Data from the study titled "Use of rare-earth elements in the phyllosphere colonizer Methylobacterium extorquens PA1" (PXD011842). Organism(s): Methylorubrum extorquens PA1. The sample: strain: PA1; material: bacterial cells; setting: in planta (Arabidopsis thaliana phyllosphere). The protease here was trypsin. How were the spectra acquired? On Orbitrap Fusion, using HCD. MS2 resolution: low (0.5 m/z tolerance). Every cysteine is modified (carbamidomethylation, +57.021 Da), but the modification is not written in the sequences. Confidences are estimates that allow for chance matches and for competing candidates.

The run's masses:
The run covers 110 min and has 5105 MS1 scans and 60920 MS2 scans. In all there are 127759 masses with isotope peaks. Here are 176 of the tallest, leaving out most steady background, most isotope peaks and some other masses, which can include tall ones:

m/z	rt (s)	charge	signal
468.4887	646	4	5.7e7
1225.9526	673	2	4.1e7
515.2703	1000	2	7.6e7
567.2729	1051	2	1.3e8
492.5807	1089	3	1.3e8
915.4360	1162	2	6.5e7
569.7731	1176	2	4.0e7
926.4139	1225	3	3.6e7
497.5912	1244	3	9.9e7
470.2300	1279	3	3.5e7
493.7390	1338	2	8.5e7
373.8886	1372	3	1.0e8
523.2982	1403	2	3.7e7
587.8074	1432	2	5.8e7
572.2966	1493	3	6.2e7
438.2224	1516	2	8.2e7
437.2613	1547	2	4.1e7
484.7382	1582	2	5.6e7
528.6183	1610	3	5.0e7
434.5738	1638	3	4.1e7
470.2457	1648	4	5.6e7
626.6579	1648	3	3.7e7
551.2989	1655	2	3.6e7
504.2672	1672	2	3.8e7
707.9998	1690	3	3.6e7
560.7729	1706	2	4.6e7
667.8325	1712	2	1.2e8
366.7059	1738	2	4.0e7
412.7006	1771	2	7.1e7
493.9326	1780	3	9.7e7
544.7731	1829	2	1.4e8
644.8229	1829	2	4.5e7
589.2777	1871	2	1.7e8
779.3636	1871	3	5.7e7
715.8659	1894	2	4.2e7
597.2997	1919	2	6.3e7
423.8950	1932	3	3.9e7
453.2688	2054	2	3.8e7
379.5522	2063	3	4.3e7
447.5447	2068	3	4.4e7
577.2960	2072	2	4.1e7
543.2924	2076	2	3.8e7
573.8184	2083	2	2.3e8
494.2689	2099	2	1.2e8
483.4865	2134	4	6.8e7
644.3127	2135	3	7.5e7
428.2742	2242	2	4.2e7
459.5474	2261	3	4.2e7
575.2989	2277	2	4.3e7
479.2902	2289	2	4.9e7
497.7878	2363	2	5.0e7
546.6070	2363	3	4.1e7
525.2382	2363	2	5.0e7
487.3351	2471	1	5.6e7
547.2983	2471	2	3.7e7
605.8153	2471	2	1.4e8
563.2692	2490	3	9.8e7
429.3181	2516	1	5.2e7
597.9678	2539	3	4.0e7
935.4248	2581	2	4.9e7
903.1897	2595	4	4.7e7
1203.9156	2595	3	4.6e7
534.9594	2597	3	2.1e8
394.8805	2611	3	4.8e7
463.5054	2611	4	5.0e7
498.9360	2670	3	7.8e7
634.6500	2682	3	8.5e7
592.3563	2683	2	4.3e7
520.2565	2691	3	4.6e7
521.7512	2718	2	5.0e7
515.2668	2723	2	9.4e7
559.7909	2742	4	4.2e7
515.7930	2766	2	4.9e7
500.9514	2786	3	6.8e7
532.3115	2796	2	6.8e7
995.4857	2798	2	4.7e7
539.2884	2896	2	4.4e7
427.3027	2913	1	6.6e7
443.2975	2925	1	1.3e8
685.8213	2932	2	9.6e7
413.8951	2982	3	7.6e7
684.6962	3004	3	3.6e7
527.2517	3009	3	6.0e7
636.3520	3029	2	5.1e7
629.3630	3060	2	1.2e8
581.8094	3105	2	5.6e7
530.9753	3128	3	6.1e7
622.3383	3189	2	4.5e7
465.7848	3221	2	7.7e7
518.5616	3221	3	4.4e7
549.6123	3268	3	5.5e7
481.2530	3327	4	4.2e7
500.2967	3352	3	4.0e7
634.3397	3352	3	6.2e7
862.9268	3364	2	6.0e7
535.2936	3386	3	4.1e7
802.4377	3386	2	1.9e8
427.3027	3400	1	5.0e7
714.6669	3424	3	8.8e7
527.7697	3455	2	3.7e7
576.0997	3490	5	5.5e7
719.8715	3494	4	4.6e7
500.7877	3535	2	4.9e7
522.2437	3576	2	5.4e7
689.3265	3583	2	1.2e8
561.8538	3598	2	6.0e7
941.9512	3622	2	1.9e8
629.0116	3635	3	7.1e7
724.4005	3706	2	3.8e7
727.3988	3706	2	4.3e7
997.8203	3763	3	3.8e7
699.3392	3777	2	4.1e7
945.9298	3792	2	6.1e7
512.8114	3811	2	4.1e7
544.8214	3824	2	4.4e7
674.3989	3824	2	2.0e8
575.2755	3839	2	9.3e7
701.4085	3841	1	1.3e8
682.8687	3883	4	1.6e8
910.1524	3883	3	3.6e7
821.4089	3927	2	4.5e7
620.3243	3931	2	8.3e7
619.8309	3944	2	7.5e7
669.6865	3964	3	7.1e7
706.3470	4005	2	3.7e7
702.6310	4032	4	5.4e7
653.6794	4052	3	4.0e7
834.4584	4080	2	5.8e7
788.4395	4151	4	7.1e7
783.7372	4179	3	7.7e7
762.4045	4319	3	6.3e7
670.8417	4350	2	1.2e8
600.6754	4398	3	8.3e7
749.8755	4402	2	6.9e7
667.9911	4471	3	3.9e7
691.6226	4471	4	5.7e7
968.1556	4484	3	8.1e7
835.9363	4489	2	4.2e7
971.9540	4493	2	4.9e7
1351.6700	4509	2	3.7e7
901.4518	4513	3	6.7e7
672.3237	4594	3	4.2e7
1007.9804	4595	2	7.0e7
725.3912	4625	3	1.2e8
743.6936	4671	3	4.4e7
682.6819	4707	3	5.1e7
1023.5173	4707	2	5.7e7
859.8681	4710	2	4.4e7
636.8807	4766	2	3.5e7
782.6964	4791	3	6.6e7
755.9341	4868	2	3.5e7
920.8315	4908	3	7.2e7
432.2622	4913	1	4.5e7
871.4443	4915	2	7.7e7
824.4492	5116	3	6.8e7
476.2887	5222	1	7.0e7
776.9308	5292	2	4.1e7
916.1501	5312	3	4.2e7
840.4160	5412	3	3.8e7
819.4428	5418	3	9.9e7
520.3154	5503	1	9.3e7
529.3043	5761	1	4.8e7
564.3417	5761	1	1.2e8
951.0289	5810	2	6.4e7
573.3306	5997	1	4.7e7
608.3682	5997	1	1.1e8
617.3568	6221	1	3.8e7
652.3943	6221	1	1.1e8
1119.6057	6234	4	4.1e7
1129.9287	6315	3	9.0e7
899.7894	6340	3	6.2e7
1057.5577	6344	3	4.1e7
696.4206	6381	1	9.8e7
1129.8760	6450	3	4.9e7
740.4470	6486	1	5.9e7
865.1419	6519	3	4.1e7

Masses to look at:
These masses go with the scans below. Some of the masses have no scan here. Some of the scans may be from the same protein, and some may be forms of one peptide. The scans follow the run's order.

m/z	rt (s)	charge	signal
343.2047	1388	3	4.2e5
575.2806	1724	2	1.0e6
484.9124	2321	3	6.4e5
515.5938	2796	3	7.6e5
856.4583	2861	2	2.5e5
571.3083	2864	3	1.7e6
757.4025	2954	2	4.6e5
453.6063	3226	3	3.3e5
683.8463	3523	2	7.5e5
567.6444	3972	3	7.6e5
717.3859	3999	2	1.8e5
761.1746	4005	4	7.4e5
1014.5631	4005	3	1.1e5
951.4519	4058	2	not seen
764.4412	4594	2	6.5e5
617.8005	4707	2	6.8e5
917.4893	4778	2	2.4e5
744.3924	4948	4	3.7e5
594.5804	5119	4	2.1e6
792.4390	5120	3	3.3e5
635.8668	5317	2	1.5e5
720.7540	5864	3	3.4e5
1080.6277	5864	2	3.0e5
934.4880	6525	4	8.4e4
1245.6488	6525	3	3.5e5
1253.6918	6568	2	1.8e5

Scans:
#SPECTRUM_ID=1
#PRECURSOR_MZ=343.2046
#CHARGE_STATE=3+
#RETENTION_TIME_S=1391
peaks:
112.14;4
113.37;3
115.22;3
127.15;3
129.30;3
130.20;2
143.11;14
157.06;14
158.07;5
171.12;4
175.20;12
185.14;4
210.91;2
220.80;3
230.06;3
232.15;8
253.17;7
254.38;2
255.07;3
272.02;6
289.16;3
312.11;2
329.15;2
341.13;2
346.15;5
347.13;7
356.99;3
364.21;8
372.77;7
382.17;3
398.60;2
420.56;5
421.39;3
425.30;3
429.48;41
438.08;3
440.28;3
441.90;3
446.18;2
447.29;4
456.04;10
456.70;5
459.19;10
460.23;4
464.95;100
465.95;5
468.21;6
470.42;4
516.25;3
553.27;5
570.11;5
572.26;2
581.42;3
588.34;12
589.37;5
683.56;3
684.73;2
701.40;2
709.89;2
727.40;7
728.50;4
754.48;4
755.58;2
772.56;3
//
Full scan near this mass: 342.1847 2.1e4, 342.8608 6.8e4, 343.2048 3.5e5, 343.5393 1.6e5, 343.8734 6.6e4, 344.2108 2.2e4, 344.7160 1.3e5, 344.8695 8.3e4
Peptide matches:
- VALRELGNR (almost certain)
Ions assigned: 143.11 a2 | 157.06 y1-H2O | 171.12 b2 | 175.20 y1 | 289.16 y2 | 346.15 y3 | 429.48 y7++ | 440.28 b4 | 456.04 y8-H2O++ | 459.19 y4 | 464.95 y8++ | 588.34 y5 | 589.37 y5 iso1

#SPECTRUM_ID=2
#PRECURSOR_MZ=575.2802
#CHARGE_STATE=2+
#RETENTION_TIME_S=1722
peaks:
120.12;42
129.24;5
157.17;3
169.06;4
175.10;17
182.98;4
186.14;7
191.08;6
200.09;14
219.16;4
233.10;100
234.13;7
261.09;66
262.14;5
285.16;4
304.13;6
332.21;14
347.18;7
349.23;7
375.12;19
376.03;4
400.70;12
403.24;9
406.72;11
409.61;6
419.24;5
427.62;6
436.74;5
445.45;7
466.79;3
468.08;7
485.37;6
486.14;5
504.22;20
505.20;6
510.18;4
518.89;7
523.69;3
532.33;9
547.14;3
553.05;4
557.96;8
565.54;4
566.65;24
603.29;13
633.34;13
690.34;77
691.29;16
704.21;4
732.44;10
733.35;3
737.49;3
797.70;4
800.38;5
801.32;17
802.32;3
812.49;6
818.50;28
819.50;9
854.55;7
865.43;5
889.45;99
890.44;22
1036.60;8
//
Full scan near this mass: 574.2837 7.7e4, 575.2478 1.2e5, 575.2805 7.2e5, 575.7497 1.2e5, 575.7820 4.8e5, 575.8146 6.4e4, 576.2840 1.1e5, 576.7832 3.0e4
Peptide matches:
- LFAQGEEAER (almost certain)
Ions assigned: 120.12 F immonium | 157.17 y1-H2O | 175.10 y1 | 233.10 a2 | 261.09 b2 | 332.21 b3 | 375.12 y3 | 376.03 y3 iso1 | 400.70 y7-H2O++ | 504.22 y4 | 505.20 y4 iso1 | 518.89 y9++ | 633.34 y5 | 690.34 y6 | 691.29 y6 iso1 | 800.38 y7-H2O | 801.32 y7-NH3 | 802.32 y7-NH3 iso1 | 818.50 y7 | 819.50 y7 iso1 | 889.45 y8 | 890.44 y8 iso1 | 1036.60 y9

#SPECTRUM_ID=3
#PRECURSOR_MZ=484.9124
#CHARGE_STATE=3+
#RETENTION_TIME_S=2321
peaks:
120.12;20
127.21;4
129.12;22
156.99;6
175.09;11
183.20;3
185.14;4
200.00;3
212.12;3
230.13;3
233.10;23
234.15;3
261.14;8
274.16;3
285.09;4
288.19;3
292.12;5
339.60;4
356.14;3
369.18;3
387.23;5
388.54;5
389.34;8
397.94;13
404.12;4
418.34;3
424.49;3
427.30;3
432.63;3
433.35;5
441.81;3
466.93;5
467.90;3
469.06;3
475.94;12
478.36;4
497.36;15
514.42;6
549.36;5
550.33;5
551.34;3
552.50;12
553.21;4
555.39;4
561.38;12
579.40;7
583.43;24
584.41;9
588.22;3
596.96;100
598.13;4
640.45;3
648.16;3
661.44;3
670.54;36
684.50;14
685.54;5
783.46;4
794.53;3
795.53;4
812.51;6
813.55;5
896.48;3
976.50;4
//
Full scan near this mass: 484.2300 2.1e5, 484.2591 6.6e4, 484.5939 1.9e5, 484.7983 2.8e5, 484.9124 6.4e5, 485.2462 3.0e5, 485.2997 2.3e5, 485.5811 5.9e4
Compared with scan 2, the neutral mass is about 303.17 Da heavier. Recurring here: scan 2's b2 and y1. Shifted by that mass, divided by the ion's charge: that scan's y9++ to 670.54 (y11++ here).
Peptide matches:
- LFAQGEEAERFR (almost certain)
Ions assigned: 120.12 F immonium | 175.09 y1 | 233.10 a2 | 261.14 b2 | 478.36 y3 | 497.36 y8++ | 552.50 y9-H2O++ | 561.38 y9++ | 596.96 y10++ | 670.54 y11++

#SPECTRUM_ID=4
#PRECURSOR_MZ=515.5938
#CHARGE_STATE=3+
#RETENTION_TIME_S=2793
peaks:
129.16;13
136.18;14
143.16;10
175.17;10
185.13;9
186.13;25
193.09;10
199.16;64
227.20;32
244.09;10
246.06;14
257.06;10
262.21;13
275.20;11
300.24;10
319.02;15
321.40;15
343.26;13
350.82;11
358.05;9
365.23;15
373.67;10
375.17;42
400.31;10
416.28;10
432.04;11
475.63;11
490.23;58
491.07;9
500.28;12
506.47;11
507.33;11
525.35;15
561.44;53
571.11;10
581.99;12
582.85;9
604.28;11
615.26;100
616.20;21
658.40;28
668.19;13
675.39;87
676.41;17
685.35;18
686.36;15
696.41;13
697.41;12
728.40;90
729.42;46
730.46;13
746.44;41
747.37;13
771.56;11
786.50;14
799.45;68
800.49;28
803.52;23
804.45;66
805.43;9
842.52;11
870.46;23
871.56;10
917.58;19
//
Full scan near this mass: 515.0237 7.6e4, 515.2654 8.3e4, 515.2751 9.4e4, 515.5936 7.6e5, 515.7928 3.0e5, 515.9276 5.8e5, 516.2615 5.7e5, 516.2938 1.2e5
Peptide matches:
- DRVEDLAANADLSR (almost certain)
Ions assigned: 175.17 y1 | 186.13 b3++ | 244.09 a2 or y2-H2O | 262.21 y2 | 343.26 a3 | 373.67 y7++ | 375.17 y3 | 400.31 b7++ or y8-H2O++ | 490.23 y4 | 491.07 y4 iso1 | 500.28 b4 | 561.44 y5 | 615.26 b5 | 616.20 b5 iso1 | 658.40 y6-NH3 | 675.39 y6 | 676.41 y6 iso1 | 728.40 b6 | 729.42 b6 iso1 | 746.44 y7 | 747.37 y7 iso1 | 799.45 b7 | 800.49 b7 iso1 | 870.46 b8 | 871.56 b8 iso1

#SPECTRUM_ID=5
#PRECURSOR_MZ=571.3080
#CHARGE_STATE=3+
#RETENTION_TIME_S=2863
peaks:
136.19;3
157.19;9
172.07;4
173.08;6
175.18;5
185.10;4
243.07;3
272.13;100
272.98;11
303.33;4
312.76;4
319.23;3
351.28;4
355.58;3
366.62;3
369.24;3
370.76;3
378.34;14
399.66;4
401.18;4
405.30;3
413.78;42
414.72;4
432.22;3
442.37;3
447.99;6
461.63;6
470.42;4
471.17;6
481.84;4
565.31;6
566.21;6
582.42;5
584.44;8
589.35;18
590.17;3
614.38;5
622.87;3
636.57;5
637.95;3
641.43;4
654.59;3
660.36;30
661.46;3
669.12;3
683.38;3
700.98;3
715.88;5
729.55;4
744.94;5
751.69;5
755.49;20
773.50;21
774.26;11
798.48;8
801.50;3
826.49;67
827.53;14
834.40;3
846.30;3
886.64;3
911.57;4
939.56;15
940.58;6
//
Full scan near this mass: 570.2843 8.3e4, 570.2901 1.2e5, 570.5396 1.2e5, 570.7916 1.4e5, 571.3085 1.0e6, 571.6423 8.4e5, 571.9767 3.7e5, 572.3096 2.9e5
Peptide matches:
- RNEALGNAILATTDPR (almost certain)
Ions assigned: 157.19 y1-H2O | 175.18 y1 | 272.13 y2 | 378.34 b7++ | 413.78 b8++ | 584.44 b5 | 589.35 y5 | 590.17 y5 iso1 | 641.43 b6 | 660.36 y6 | 661.46 y6 iso1 | 755.49 b7 or y7-H2O | 773.50 y7 | 826.49 b8 | 827.53 b8 iso1 | 886.64 y8 | 939.56 b9

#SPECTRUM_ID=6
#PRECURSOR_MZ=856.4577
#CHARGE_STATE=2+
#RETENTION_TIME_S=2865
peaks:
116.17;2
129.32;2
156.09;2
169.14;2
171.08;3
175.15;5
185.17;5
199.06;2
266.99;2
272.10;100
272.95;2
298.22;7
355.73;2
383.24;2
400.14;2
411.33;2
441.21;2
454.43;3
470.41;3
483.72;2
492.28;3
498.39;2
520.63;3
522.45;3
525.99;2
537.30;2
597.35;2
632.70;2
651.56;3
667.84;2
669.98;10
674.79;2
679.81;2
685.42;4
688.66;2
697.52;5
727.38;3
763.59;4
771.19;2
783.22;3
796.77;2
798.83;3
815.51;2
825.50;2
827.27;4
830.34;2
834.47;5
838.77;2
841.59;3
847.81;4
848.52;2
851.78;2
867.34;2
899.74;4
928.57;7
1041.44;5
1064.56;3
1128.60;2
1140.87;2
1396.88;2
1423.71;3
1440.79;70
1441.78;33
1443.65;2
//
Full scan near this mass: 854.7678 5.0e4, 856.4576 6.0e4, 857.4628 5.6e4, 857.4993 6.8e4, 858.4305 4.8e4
Peptide matches:
- RNEALGNAILATTDPR (highly likely)
Ions assigned: 129.32 a1 | 175.15 y1 | 272.10 y2 | 383.24 b3-NH3 | 400.14 b3 | 727.38 a7 | 1440.79 b14 | 1441.78 y14

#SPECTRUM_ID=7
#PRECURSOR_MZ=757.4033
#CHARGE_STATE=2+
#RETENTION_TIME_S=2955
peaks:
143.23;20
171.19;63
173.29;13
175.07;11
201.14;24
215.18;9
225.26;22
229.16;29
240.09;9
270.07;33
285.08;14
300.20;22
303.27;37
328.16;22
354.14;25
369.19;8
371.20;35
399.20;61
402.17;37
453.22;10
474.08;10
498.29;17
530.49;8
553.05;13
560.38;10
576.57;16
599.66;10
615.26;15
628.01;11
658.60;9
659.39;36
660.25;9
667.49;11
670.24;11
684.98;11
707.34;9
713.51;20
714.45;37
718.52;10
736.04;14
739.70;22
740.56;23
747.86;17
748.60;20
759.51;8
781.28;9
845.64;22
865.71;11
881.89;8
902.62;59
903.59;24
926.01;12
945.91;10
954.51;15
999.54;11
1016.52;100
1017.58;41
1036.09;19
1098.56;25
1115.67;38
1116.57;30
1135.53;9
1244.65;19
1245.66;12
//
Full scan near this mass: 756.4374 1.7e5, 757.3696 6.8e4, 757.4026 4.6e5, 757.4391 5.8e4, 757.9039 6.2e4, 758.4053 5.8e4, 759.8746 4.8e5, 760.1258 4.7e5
Peptide matches:
- VAVEVNGSVENIGAR (almost certain)
Ions assigned: 143.23 a2 | 171.19 b2 | 175.07 y1 | 229.16 y2-NH3 | 270.07 b3 | 303.27 y3 | 399.20 b4 | 498.29 b5 | 530.49 y5 | 659.39 y6 | 660.25 y6 iso1 | 748.60 p-H2O++ | 845.64 y8 | 902.62 y9 | 903.59 y9 iso1 | 999.54 y10-NH3 | 1016.52 y10 | 1017.58 y10 iso1 | 1098.56 b11 | 1115.67 y11 | 1116.57 y11 iso1 | 1244.65 y12 | 1245.66 y12 iso1

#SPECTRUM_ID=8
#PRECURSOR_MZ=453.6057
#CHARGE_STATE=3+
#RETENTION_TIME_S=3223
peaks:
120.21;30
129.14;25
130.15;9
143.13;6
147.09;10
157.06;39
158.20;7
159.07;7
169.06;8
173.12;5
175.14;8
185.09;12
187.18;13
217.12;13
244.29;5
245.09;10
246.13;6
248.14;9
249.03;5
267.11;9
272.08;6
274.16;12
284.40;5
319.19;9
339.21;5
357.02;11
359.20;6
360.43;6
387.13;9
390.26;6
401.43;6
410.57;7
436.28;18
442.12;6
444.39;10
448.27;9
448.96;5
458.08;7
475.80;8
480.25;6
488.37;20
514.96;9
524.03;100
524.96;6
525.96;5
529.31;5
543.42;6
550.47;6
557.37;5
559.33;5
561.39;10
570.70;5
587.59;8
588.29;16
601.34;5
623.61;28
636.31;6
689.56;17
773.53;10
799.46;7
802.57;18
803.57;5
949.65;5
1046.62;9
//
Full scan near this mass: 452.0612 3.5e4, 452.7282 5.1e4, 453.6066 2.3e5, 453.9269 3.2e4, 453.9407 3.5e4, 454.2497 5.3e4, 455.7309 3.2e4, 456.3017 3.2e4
Peptide matches:
- LAGAPFLKIEATK (almost certain)
Ions assigned: 120.21 F immonium | 129.14 y1-H2O | 147.09 y1 | 157.06 a2 | 185.09 b2 | 248.14 y2 | 319.19 y3 | 448.27 y4 | 514.96 y9-H2O++ | 524.03 y9++ | 557.37 b6 | 559.33 y10++ | 561.39 y5 | 588.29 y11++ | 623.61 y12++ | 802.57 y7 | 803.57 y7 iso1 | 949.65 y8 | 1046.62 y9

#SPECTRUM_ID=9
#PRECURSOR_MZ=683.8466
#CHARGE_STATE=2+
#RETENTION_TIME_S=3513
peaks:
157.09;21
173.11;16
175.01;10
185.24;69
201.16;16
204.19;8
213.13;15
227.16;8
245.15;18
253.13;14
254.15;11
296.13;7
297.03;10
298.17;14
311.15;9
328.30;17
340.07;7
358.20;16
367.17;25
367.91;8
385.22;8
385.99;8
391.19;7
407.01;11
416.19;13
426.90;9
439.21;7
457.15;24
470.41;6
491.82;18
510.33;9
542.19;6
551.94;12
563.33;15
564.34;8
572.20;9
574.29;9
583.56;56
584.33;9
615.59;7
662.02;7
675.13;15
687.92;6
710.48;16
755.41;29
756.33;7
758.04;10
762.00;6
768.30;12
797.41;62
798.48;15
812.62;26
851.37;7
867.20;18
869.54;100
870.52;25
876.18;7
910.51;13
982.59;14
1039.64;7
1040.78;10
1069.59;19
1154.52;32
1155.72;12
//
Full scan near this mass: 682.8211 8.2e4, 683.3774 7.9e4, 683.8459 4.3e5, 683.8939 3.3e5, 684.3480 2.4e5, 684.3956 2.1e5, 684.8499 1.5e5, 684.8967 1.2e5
Peptide matches:
- VIDEISFTATDR (almost certain)
Ions assigned: 157.09 y1-H2O | 175.01 y1 | 185.24 a2 | 213.13 b2 | 328.30 b3 | 391.19 y3 | 439.21 b4-H2O | 457.15 b4 | 542.19 a5 | 563.33 y5 | 564.34 y5 iso1 | 675.13 p-H2O++ | 710.48 y6 | 797.41 y7 | 798.48 y7 iso1 | 910.51 y8 | 1039.64 y9 | 1154.52 y10 | 1155.72 y10 iso1

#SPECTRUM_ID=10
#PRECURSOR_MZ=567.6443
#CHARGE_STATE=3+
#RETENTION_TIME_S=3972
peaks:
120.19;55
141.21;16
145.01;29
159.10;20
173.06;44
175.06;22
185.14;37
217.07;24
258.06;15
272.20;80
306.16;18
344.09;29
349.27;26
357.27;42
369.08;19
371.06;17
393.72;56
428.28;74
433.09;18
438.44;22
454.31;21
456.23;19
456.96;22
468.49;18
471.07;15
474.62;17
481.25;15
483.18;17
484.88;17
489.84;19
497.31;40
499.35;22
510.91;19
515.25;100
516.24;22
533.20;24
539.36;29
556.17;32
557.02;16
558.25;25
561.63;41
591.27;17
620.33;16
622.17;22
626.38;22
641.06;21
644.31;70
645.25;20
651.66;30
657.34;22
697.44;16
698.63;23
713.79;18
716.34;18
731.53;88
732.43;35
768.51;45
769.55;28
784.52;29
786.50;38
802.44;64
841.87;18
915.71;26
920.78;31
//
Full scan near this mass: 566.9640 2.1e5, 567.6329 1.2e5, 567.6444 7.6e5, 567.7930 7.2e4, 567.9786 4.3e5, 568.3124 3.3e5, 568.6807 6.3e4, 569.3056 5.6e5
Peptide matches:
- TALTQSIALASESGVPR (almost certain)
Ions assigned: 173.06 b2 | 175.06 y1 | 272.20 y2 | 393.72 b8++ | 428.28 y4 | 497.31 b5-H2O or y5-H2O | 515.25 y5 or b5 | 561.63 p-H2O+++ | 626.38 y6-H2O | 644.31 y6 | 645.25 y6 iso1 | 697.44 b7-H2O | 731.53 y7 | 732.43 y7 iso1 | 786.50 b8 | 802.44 y8

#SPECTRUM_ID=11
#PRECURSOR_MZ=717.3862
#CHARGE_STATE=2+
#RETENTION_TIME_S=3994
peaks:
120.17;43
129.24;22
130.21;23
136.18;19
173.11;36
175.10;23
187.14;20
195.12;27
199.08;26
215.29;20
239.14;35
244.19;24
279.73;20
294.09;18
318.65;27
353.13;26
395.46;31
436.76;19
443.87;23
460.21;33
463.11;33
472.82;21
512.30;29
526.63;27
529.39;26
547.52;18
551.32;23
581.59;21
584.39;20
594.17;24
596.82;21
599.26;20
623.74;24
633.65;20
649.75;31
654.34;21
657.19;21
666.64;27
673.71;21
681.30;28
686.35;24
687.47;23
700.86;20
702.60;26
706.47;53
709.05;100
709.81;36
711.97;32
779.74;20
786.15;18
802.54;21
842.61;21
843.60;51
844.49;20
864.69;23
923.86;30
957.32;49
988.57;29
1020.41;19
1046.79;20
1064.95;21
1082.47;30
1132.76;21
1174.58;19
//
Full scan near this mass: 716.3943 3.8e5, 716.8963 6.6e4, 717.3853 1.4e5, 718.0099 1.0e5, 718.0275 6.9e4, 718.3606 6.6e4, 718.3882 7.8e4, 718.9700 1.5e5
Peptide matches: no confident match

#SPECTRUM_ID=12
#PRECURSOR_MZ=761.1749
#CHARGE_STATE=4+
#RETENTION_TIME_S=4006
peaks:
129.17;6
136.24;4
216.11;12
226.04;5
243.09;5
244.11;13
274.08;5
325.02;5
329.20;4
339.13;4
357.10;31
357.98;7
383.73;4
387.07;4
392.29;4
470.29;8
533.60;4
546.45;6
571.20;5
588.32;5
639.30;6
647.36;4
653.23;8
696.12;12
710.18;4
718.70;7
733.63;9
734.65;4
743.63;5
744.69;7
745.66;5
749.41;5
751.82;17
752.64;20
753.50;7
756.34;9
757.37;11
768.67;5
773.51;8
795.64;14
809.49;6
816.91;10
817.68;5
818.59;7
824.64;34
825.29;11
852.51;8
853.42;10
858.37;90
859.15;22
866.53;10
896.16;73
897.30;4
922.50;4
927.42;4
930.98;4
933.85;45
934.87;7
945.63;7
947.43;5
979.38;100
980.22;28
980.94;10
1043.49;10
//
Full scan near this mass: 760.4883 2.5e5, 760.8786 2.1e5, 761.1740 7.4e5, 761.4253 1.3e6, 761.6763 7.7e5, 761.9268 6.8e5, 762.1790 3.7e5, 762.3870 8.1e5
Peptide matches:
- NELLTSDALKPQVSGGPARPPLVLASASPR (almost certain)
Ions assigned: 216.11 a2 | 226.04 b2-H2O | 244.11 b2 | 329.20 a3 | 339.13 b3-H2O | 357.10 b3 | 357.98 b3 iso1 | 470.29 b4 | 588.32 y6 | 696.12 y21+++ | 733.63 y22+++ | 756.34 b7-NH3 | 795.64 y24+++ | 816.91 y17++ | 824.64 y25+++ | 858.37 y26+++ | 866.53 y18++ | 896.16 y27+++ | 933.85 y28+++ | 979.38 y20++ | 1043.49 y21++

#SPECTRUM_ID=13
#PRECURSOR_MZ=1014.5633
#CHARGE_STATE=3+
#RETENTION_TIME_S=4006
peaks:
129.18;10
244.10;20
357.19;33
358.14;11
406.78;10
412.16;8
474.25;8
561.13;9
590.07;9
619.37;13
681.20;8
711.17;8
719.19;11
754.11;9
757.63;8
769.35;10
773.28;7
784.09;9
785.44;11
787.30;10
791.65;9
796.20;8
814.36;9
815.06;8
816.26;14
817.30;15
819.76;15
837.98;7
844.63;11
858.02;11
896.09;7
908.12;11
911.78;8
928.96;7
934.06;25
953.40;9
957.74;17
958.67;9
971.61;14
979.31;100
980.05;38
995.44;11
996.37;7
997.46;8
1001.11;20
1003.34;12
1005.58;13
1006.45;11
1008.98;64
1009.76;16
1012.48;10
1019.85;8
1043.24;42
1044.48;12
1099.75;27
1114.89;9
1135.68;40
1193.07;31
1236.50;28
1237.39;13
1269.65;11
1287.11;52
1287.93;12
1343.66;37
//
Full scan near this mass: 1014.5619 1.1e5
The same neutral mass as scan 12, at another charge and at about the same time. The peaks in common include that scan's b2, b3, y17++, y20++, y21++ and y27+++.
Peptide matches:
- NELLTSDALKPQVSGGPARPPLVLASASPR (highly likely)
Ions assigned: 244.10 b2 | 357.19 b3 | 358.14 b3 iso1 | 412.16 y4-H2O | 773.28 b7 | 817.30 y17++ | 896.09 y27+++ | 979.31 y20++ | 1008.98 p-H2O+++ | 1043.24 y21++ | 1099.75 y22++ | 1193.07 y24++ | 1236.50 y25++ | 1287.11 y26++ | 1343.66 y27++

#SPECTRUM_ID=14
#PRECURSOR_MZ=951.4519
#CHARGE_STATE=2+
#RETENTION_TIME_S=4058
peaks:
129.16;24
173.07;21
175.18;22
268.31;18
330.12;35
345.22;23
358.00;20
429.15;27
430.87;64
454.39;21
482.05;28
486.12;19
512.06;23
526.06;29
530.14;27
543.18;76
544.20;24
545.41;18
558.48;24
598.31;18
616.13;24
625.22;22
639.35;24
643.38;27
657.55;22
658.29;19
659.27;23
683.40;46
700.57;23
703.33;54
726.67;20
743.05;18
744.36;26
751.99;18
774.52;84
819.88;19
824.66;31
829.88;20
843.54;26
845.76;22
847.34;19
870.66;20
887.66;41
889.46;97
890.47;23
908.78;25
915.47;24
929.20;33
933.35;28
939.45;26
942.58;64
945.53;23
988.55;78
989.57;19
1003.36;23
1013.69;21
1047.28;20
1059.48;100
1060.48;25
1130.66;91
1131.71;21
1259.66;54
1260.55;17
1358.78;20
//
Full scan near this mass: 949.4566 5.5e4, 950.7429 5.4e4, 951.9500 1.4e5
Peptide matches:
- ITAEEVEAAVDACPAEAR (almost certain)
Ions assigned: 175.18 y1 | 268.31 b3-H2O | 543.18 y5 | 625.22 b6-H2O | 643.38 b6 | 703.33 y6 | 744.36 a7 or y14++ | 774.52 y7 | 843.54 b8 | 889.46 y8 | 890.47 y8 iso1 | 942.58 p-H2O++ | 988.55 y9 | 989.57 y9 iso1 | 1013.69 b10 | 1059.48 y10 | 1060.48 y10 iso1 | 1130.66 y11 | 1131.71 y11 iso1 | 1259.66 y12 | 1260.55 y12 iso1 | 1358.78 y13

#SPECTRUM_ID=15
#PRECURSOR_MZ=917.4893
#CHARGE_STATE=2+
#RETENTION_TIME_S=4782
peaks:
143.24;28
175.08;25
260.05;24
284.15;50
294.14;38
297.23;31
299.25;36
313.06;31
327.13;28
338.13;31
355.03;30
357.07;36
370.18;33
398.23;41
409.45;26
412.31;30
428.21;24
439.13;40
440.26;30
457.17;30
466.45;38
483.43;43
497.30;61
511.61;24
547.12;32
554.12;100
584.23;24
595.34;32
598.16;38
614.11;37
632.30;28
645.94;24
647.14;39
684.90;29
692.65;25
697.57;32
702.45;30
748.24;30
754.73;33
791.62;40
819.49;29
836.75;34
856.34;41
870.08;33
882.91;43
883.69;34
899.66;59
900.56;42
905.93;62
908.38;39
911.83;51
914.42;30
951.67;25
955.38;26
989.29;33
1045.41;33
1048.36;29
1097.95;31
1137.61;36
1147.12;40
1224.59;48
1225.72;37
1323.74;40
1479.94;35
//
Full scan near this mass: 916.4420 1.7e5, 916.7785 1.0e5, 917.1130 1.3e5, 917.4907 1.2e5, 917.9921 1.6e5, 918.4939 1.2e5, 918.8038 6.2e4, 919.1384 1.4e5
Peptide matches:
- GIIAGVVSGGDAALVDYTR (almost certain)
Ions assigned: 143.24 a2 | 175.08 y1 | 284.15 b3 | 327.13 a4 | 355.03 b4 | 412.31 b5 | 439.13 y3 | 554.12 y4 | 697.57 b8 | 819.49 y7-H2O | 1137.61 y11 | 1224.59 y12 | 1225.72 y12 iso1 | 1323.74 y13 | 1479.94 y15

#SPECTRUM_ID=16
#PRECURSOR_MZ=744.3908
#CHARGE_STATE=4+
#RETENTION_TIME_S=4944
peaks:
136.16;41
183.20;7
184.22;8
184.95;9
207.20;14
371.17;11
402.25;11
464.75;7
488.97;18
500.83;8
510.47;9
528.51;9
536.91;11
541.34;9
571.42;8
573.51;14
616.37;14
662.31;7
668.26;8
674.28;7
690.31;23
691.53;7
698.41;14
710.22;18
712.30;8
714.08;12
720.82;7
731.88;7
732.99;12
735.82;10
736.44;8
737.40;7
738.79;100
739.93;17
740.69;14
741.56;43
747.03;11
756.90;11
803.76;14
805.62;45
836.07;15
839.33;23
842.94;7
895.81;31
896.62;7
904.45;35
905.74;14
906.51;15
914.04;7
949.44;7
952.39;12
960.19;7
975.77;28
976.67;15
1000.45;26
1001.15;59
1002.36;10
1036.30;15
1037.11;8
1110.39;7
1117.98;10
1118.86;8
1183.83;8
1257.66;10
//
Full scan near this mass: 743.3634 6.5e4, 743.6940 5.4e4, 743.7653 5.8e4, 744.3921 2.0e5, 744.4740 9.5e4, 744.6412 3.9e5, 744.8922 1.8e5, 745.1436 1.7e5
Peptide matches:
- RITVAEAYAPLIAEESDKLVDDDALTR (almost certain)
Ions assigned: 136.16 Y immonium | 536.91 b10++ | 541.34 b5 | 573.51 y10++ | 674.28 y12++ | 690.31 y6 | 738.79 y13++ | 741.56 b7 | 803.76 y14++ | 805.62 y7 | 836.07 y23+++ | 839.33 y15++ or b23+++ | 895.81 y16++ | 904.45 y8 | 906.51 b17-H2O++ | 952.39 y17++ | 975.77 b9 | 976.67 b9 iso1 | 1000.45 y18++ or y9-NH3 | 1036.30 y19++ or b19++ | 1117.98 y20++

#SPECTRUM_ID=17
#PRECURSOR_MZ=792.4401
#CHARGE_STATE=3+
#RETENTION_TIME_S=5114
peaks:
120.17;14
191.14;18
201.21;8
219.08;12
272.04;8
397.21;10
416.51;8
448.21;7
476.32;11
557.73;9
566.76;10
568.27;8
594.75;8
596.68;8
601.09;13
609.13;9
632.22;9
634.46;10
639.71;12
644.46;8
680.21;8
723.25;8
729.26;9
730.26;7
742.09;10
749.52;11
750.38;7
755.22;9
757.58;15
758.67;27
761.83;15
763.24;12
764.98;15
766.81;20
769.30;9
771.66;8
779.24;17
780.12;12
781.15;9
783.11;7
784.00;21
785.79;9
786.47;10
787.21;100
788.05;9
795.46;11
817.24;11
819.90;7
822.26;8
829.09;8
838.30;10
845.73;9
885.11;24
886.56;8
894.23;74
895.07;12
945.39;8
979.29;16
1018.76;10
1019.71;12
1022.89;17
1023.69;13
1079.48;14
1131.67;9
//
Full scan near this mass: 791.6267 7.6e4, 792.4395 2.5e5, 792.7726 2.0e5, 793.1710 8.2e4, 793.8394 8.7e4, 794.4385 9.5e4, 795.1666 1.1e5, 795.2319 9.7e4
Peptide matches:
- AFISGLPTWGTLIGLTHHGAAVR (almost certain)
Ions assigned: 120.17 F immonium | 191.14 a2 | 201.21 b2-H2O | 219.08 b2 | 416.51 y4 | 448.21 a5 | 476.32 b5 | 566.76 y11++ or b11++ | 845.73 y16++ | 894.23 y17++ | 979.29 y19++ | 1018.76 y10 | 1022.89 y20++ | 1079.48 y21++ | 1131.67 y11 or b11

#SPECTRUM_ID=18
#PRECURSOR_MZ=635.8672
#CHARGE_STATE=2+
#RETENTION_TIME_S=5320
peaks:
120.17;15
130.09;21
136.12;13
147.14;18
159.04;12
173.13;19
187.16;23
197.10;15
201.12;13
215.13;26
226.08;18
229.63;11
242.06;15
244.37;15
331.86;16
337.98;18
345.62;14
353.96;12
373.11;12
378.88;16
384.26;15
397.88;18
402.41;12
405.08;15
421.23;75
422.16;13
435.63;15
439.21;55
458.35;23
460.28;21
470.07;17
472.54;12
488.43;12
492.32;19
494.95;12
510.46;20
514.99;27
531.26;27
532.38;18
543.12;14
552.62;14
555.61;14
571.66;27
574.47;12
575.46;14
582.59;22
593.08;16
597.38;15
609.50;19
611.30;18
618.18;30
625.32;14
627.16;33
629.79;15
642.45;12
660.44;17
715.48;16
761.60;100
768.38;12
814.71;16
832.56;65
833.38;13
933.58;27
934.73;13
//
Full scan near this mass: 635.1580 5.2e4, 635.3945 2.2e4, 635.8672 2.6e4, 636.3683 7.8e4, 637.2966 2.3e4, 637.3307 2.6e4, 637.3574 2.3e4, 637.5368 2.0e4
Peptide matches:
- [Gln->pyro-Glu]-QILTATEASLIK (almost certain)
Ions assigned: 130.09 y1-NH3 | 147.14 y1 | 197.10 a2 | 373.11 y3 | 421.23 b4-H2O | 439.21 b4 | 460.28 y4 | 492.32 b5-H2O | 510.46 b5 | 531.26 y5 | 611.30 b6 | 627.16 p-H2O++ | 660.44 y6 | 761.60 y7 | 832.56 y8 | 833.38 y8 iso1 | 933.58 y9 | 934.73 y9 iso1

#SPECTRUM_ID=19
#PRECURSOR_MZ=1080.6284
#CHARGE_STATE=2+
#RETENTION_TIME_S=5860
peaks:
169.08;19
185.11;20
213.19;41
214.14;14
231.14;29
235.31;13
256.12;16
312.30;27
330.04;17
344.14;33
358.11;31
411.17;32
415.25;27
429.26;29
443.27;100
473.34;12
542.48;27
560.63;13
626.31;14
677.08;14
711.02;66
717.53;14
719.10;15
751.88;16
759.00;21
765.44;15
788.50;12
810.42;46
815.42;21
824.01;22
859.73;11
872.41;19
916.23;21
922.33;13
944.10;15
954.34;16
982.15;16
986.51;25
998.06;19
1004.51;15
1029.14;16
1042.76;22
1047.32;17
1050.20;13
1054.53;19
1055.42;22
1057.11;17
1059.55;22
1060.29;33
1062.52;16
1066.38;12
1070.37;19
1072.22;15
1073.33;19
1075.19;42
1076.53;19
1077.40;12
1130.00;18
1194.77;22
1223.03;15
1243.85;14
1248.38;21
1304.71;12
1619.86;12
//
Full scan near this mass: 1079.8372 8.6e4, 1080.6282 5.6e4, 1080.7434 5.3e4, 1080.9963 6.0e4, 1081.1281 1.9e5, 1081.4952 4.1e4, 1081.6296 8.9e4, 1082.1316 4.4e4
Peptide matches:
- IVMVVPTPEGQLNPLVLAAAK (highly likely)
Ions assigned: 185.11 a2 | 213.19 b2 | 344.14 b3 | 415.25 a4 | 443.27 b4 | 473.34 y5 | 542.48 b5 | 711.02 y14++ | 765.44 y8-NH3 | 810.42 y16++ | 859.73 y17++ | 1194.77 y12

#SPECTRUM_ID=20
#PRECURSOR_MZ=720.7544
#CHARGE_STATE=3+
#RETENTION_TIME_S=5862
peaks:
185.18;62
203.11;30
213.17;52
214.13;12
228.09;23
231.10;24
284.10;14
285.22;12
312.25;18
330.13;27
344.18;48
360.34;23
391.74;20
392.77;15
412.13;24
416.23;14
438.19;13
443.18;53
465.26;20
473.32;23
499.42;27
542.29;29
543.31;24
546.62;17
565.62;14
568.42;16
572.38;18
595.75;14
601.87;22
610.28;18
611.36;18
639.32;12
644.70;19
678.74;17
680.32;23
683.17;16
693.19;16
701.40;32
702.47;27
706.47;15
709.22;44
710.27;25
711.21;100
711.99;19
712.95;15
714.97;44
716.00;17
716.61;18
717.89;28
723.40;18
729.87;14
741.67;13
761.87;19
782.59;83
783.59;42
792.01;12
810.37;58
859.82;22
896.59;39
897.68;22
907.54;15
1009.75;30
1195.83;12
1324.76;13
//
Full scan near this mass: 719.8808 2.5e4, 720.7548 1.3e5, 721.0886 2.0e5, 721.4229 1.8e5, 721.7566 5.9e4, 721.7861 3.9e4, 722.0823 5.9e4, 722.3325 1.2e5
The same neutral mass as scan 19, at another charge and at about the same time. Shared peaks include that scan's b2, b3, b4, b5, y5, y14++, y16++ and y17++.
Peptide matches:
- IVMVVPTPEGQLNPLVLAAAK (almost certain)
Ions assigned: 185.18 a2 | 213.17 b2 | 344.18 b3 | 360.34 y4 | 391.74 y8++ | 443.18 b4 | 473.32 y5 | 542.29 b5 | 572.38 y6 | 611.36 a6 | 639.32 b6 | 711.21 y14++ | 714.97 p-H2O+++ | 761.87 y15++ | 782.59 y8 | 783.59 y8 iso1 | 810.37 y16++ | 859.82 y17++ | 896.59 y9 | 897.68 y9 iso1 | 1009.75 y10

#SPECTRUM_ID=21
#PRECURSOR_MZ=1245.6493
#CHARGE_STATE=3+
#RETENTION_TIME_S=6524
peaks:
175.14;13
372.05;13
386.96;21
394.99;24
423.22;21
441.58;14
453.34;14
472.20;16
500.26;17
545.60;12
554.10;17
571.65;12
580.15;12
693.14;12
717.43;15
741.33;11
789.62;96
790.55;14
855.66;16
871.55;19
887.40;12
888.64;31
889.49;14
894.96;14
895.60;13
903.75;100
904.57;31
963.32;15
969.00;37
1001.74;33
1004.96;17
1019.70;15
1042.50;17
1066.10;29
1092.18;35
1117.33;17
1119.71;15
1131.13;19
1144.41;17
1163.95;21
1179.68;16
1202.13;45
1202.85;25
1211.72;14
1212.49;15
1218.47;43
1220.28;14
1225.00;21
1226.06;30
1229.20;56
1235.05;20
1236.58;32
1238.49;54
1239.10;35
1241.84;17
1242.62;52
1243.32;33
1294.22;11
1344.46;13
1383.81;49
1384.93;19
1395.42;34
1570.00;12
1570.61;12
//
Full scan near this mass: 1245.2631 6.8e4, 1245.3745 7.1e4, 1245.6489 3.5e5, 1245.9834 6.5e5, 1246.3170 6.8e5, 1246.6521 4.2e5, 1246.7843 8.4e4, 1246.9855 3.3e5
Peptide matches:
- AGEELVSGGFGLSEPRDDLPPLDPTALIVPLAAFDR (highly likely)
Ions assigned: 175.14 y1 | 500.26 b5 | 789.62 y7 | 790.55 y7 iso1 | 871.55 y8-NH3 | 888.64 y8 | 889.49 y8 iso1 | 903.75 y17++ | 1001.74 y9 | 1117.33 y32+++ | 1144.41 y21-H2O++ | 1202.13 y22++ | 1383.81 y13 | 1384.93 y13 iso1 | 1570.00 b31-H2O++ or b16-NH3

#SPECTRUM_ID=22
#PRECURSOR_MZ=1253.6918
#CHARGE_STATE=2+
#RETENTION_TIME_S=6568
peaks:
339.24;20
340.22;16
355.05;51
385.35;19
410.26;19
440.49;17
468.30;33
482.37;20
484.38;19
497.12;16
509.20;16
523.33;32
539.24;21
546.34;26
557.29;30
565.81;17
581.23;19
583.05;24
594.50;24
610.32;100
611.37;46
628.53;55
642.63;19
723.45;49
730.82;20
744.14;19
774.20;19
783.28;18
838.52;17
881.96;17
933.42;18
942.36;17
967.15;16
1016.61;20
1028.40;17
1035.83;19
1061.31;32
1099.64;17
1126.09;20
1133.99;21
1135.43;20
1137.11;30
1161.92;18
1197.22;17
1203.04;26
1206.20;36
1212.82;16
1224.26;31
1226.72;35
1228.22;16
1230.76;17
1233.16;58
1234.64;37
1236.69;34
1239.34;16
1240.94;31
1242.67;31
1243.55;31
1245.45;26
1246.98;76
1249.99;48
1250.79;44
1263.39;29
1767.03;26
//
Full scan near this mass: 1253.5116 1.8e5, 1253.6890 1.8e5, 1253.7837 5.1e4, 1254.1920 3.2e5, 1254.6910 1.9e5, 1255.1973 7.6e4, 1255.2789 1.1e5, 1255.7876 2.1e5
Peptide matches:
- AAETIAAIPELAEAPLVGAFWPIR (about even)
Ions assigned: 355.05 b4-H2O | 385.35 y3 | 468.30 b5-H2O | 539.24 b6-H2O | 557.29 b6 | 610.32 b7-H2O | 611.37 b7-H2O iso1 | 628.53 b7 | 723.45 b8-H2O | 838.52 b9 | 1226.72 y11

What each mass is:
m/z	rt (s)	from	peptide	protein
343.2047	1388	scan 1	VALRELGNR	rpsN
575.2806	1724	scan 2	LFAQGEEAER	Histidinol-phosphatase (B7KTZ3)
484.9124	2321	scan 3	LFAQGEEAERFR	Histidinol-phosphatase (B7KTZ3)
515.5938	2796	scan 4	DRVEDLAANADLSR	hslU
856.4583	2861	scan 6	RNEALGNAILATTDPR	Histidinol-phosphatase (B7KTZ3)
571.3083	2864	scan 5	RNEALGNAILATTDPR	Histidinol-phosphatase (B7KTZ3)
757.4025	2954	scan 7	VAVEVNGSVENIGAR	hslU
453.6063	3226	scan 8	LAGAPFLKIEATK	hslU
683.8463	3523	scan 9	VIDEISFTATDR	hslU
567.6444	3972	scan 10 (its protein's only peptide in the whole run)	TALTQSIALASESGVPR	Phosphate transport system permease protein (A0A1S1P2V5) (rests on one peptide)
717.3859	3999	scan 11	no label	-
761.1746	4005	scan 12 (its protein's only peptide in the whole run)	NELLTSDALKPQVSGGPARPPLVLASASPR	dTTP/UTP pyrophosphatase (A0A1S1P5B2) (rests on one peptide)
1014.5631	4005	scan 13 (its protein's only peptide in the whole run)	NELLTSDALKPQVSGGPARPPLVLASASPR	dTTP/UTP pyrophosphatase (A0A1S1P5B2) (rests on one peptide)
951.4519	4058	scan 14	ITAEEVEAAVDACPAEAR	hisD
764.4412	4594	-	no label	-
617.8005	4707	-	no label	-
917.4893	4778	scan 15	GIIAGVVSGGDAALVDYTR	hisD
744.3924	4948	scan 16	RITVAEAYAPLIAEESDKLVDDDALTR	hslU
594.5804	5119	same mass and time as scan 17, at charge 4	AFISGLPTWGTLIGLTHHGAAVR	Histidinol-phosphatase (B7KTZ3)
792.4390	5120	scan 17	AFISGLPTWGTLIGLTHHGAAVR	Histidinol-phosphatase (B7KTZ3)
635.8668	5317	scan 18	[Gln->pyro-Glu]-QILTATEASLIK	hslU
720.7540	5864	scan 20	IVMVVPTPEGQLNPLVLAAAK	hisD
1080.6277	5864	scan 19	IVMVVPTPEGQLNPLVLAAAK	hisD
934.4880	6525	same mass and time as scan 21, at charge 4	AGEELVSGGFGLSEPRDDLPPLDPTALIVPLAAFDR	5-formyltetrahydrofolate cyclo-ligase (A0A2N9AS04)
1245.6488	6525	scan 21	AGEELVSGGFGLSEPRDDLPPLDPTALIVPLAAFDR	5-formyltetrahydrofolate cyclo-ligase (A0A2N9AS04)
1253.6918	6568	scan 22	AAETIAAIPELAEAPLVGAFWPIR (only a guess)	5-formyltetrahydrofolate cyclo-ligase (A0A2N9AS04), if the peptide is right

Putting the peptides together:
- Scans 2, 3, 5, 6 and 17: 4 peptides of Histidinol-phosphatase (Mchl_5019, B7KTZ3, Methylorubrum extorquens). These scans cover residues 95-117 and 151-178 of its 263 residues.
- Scans 4, 7, 8, 9, 16 and 18: 6 peptides of ATP-dependent protease ATPase subunit HslU (hslU, A9W0F3, Methylorubrum extorquens). These scans cover residues 73-85, 209-235, 336-347, 373-387, 396-407 and 421-434 of its 437 residues.
- Scans 14, 15, 19 and 20: 3 peptides of Histidinol dehydrogenase (hisD, A0AAX3WNW1, Methylorubrum extorquens). These scans cover residues 35-53, 69-86 and 158-178 of its 431 residues.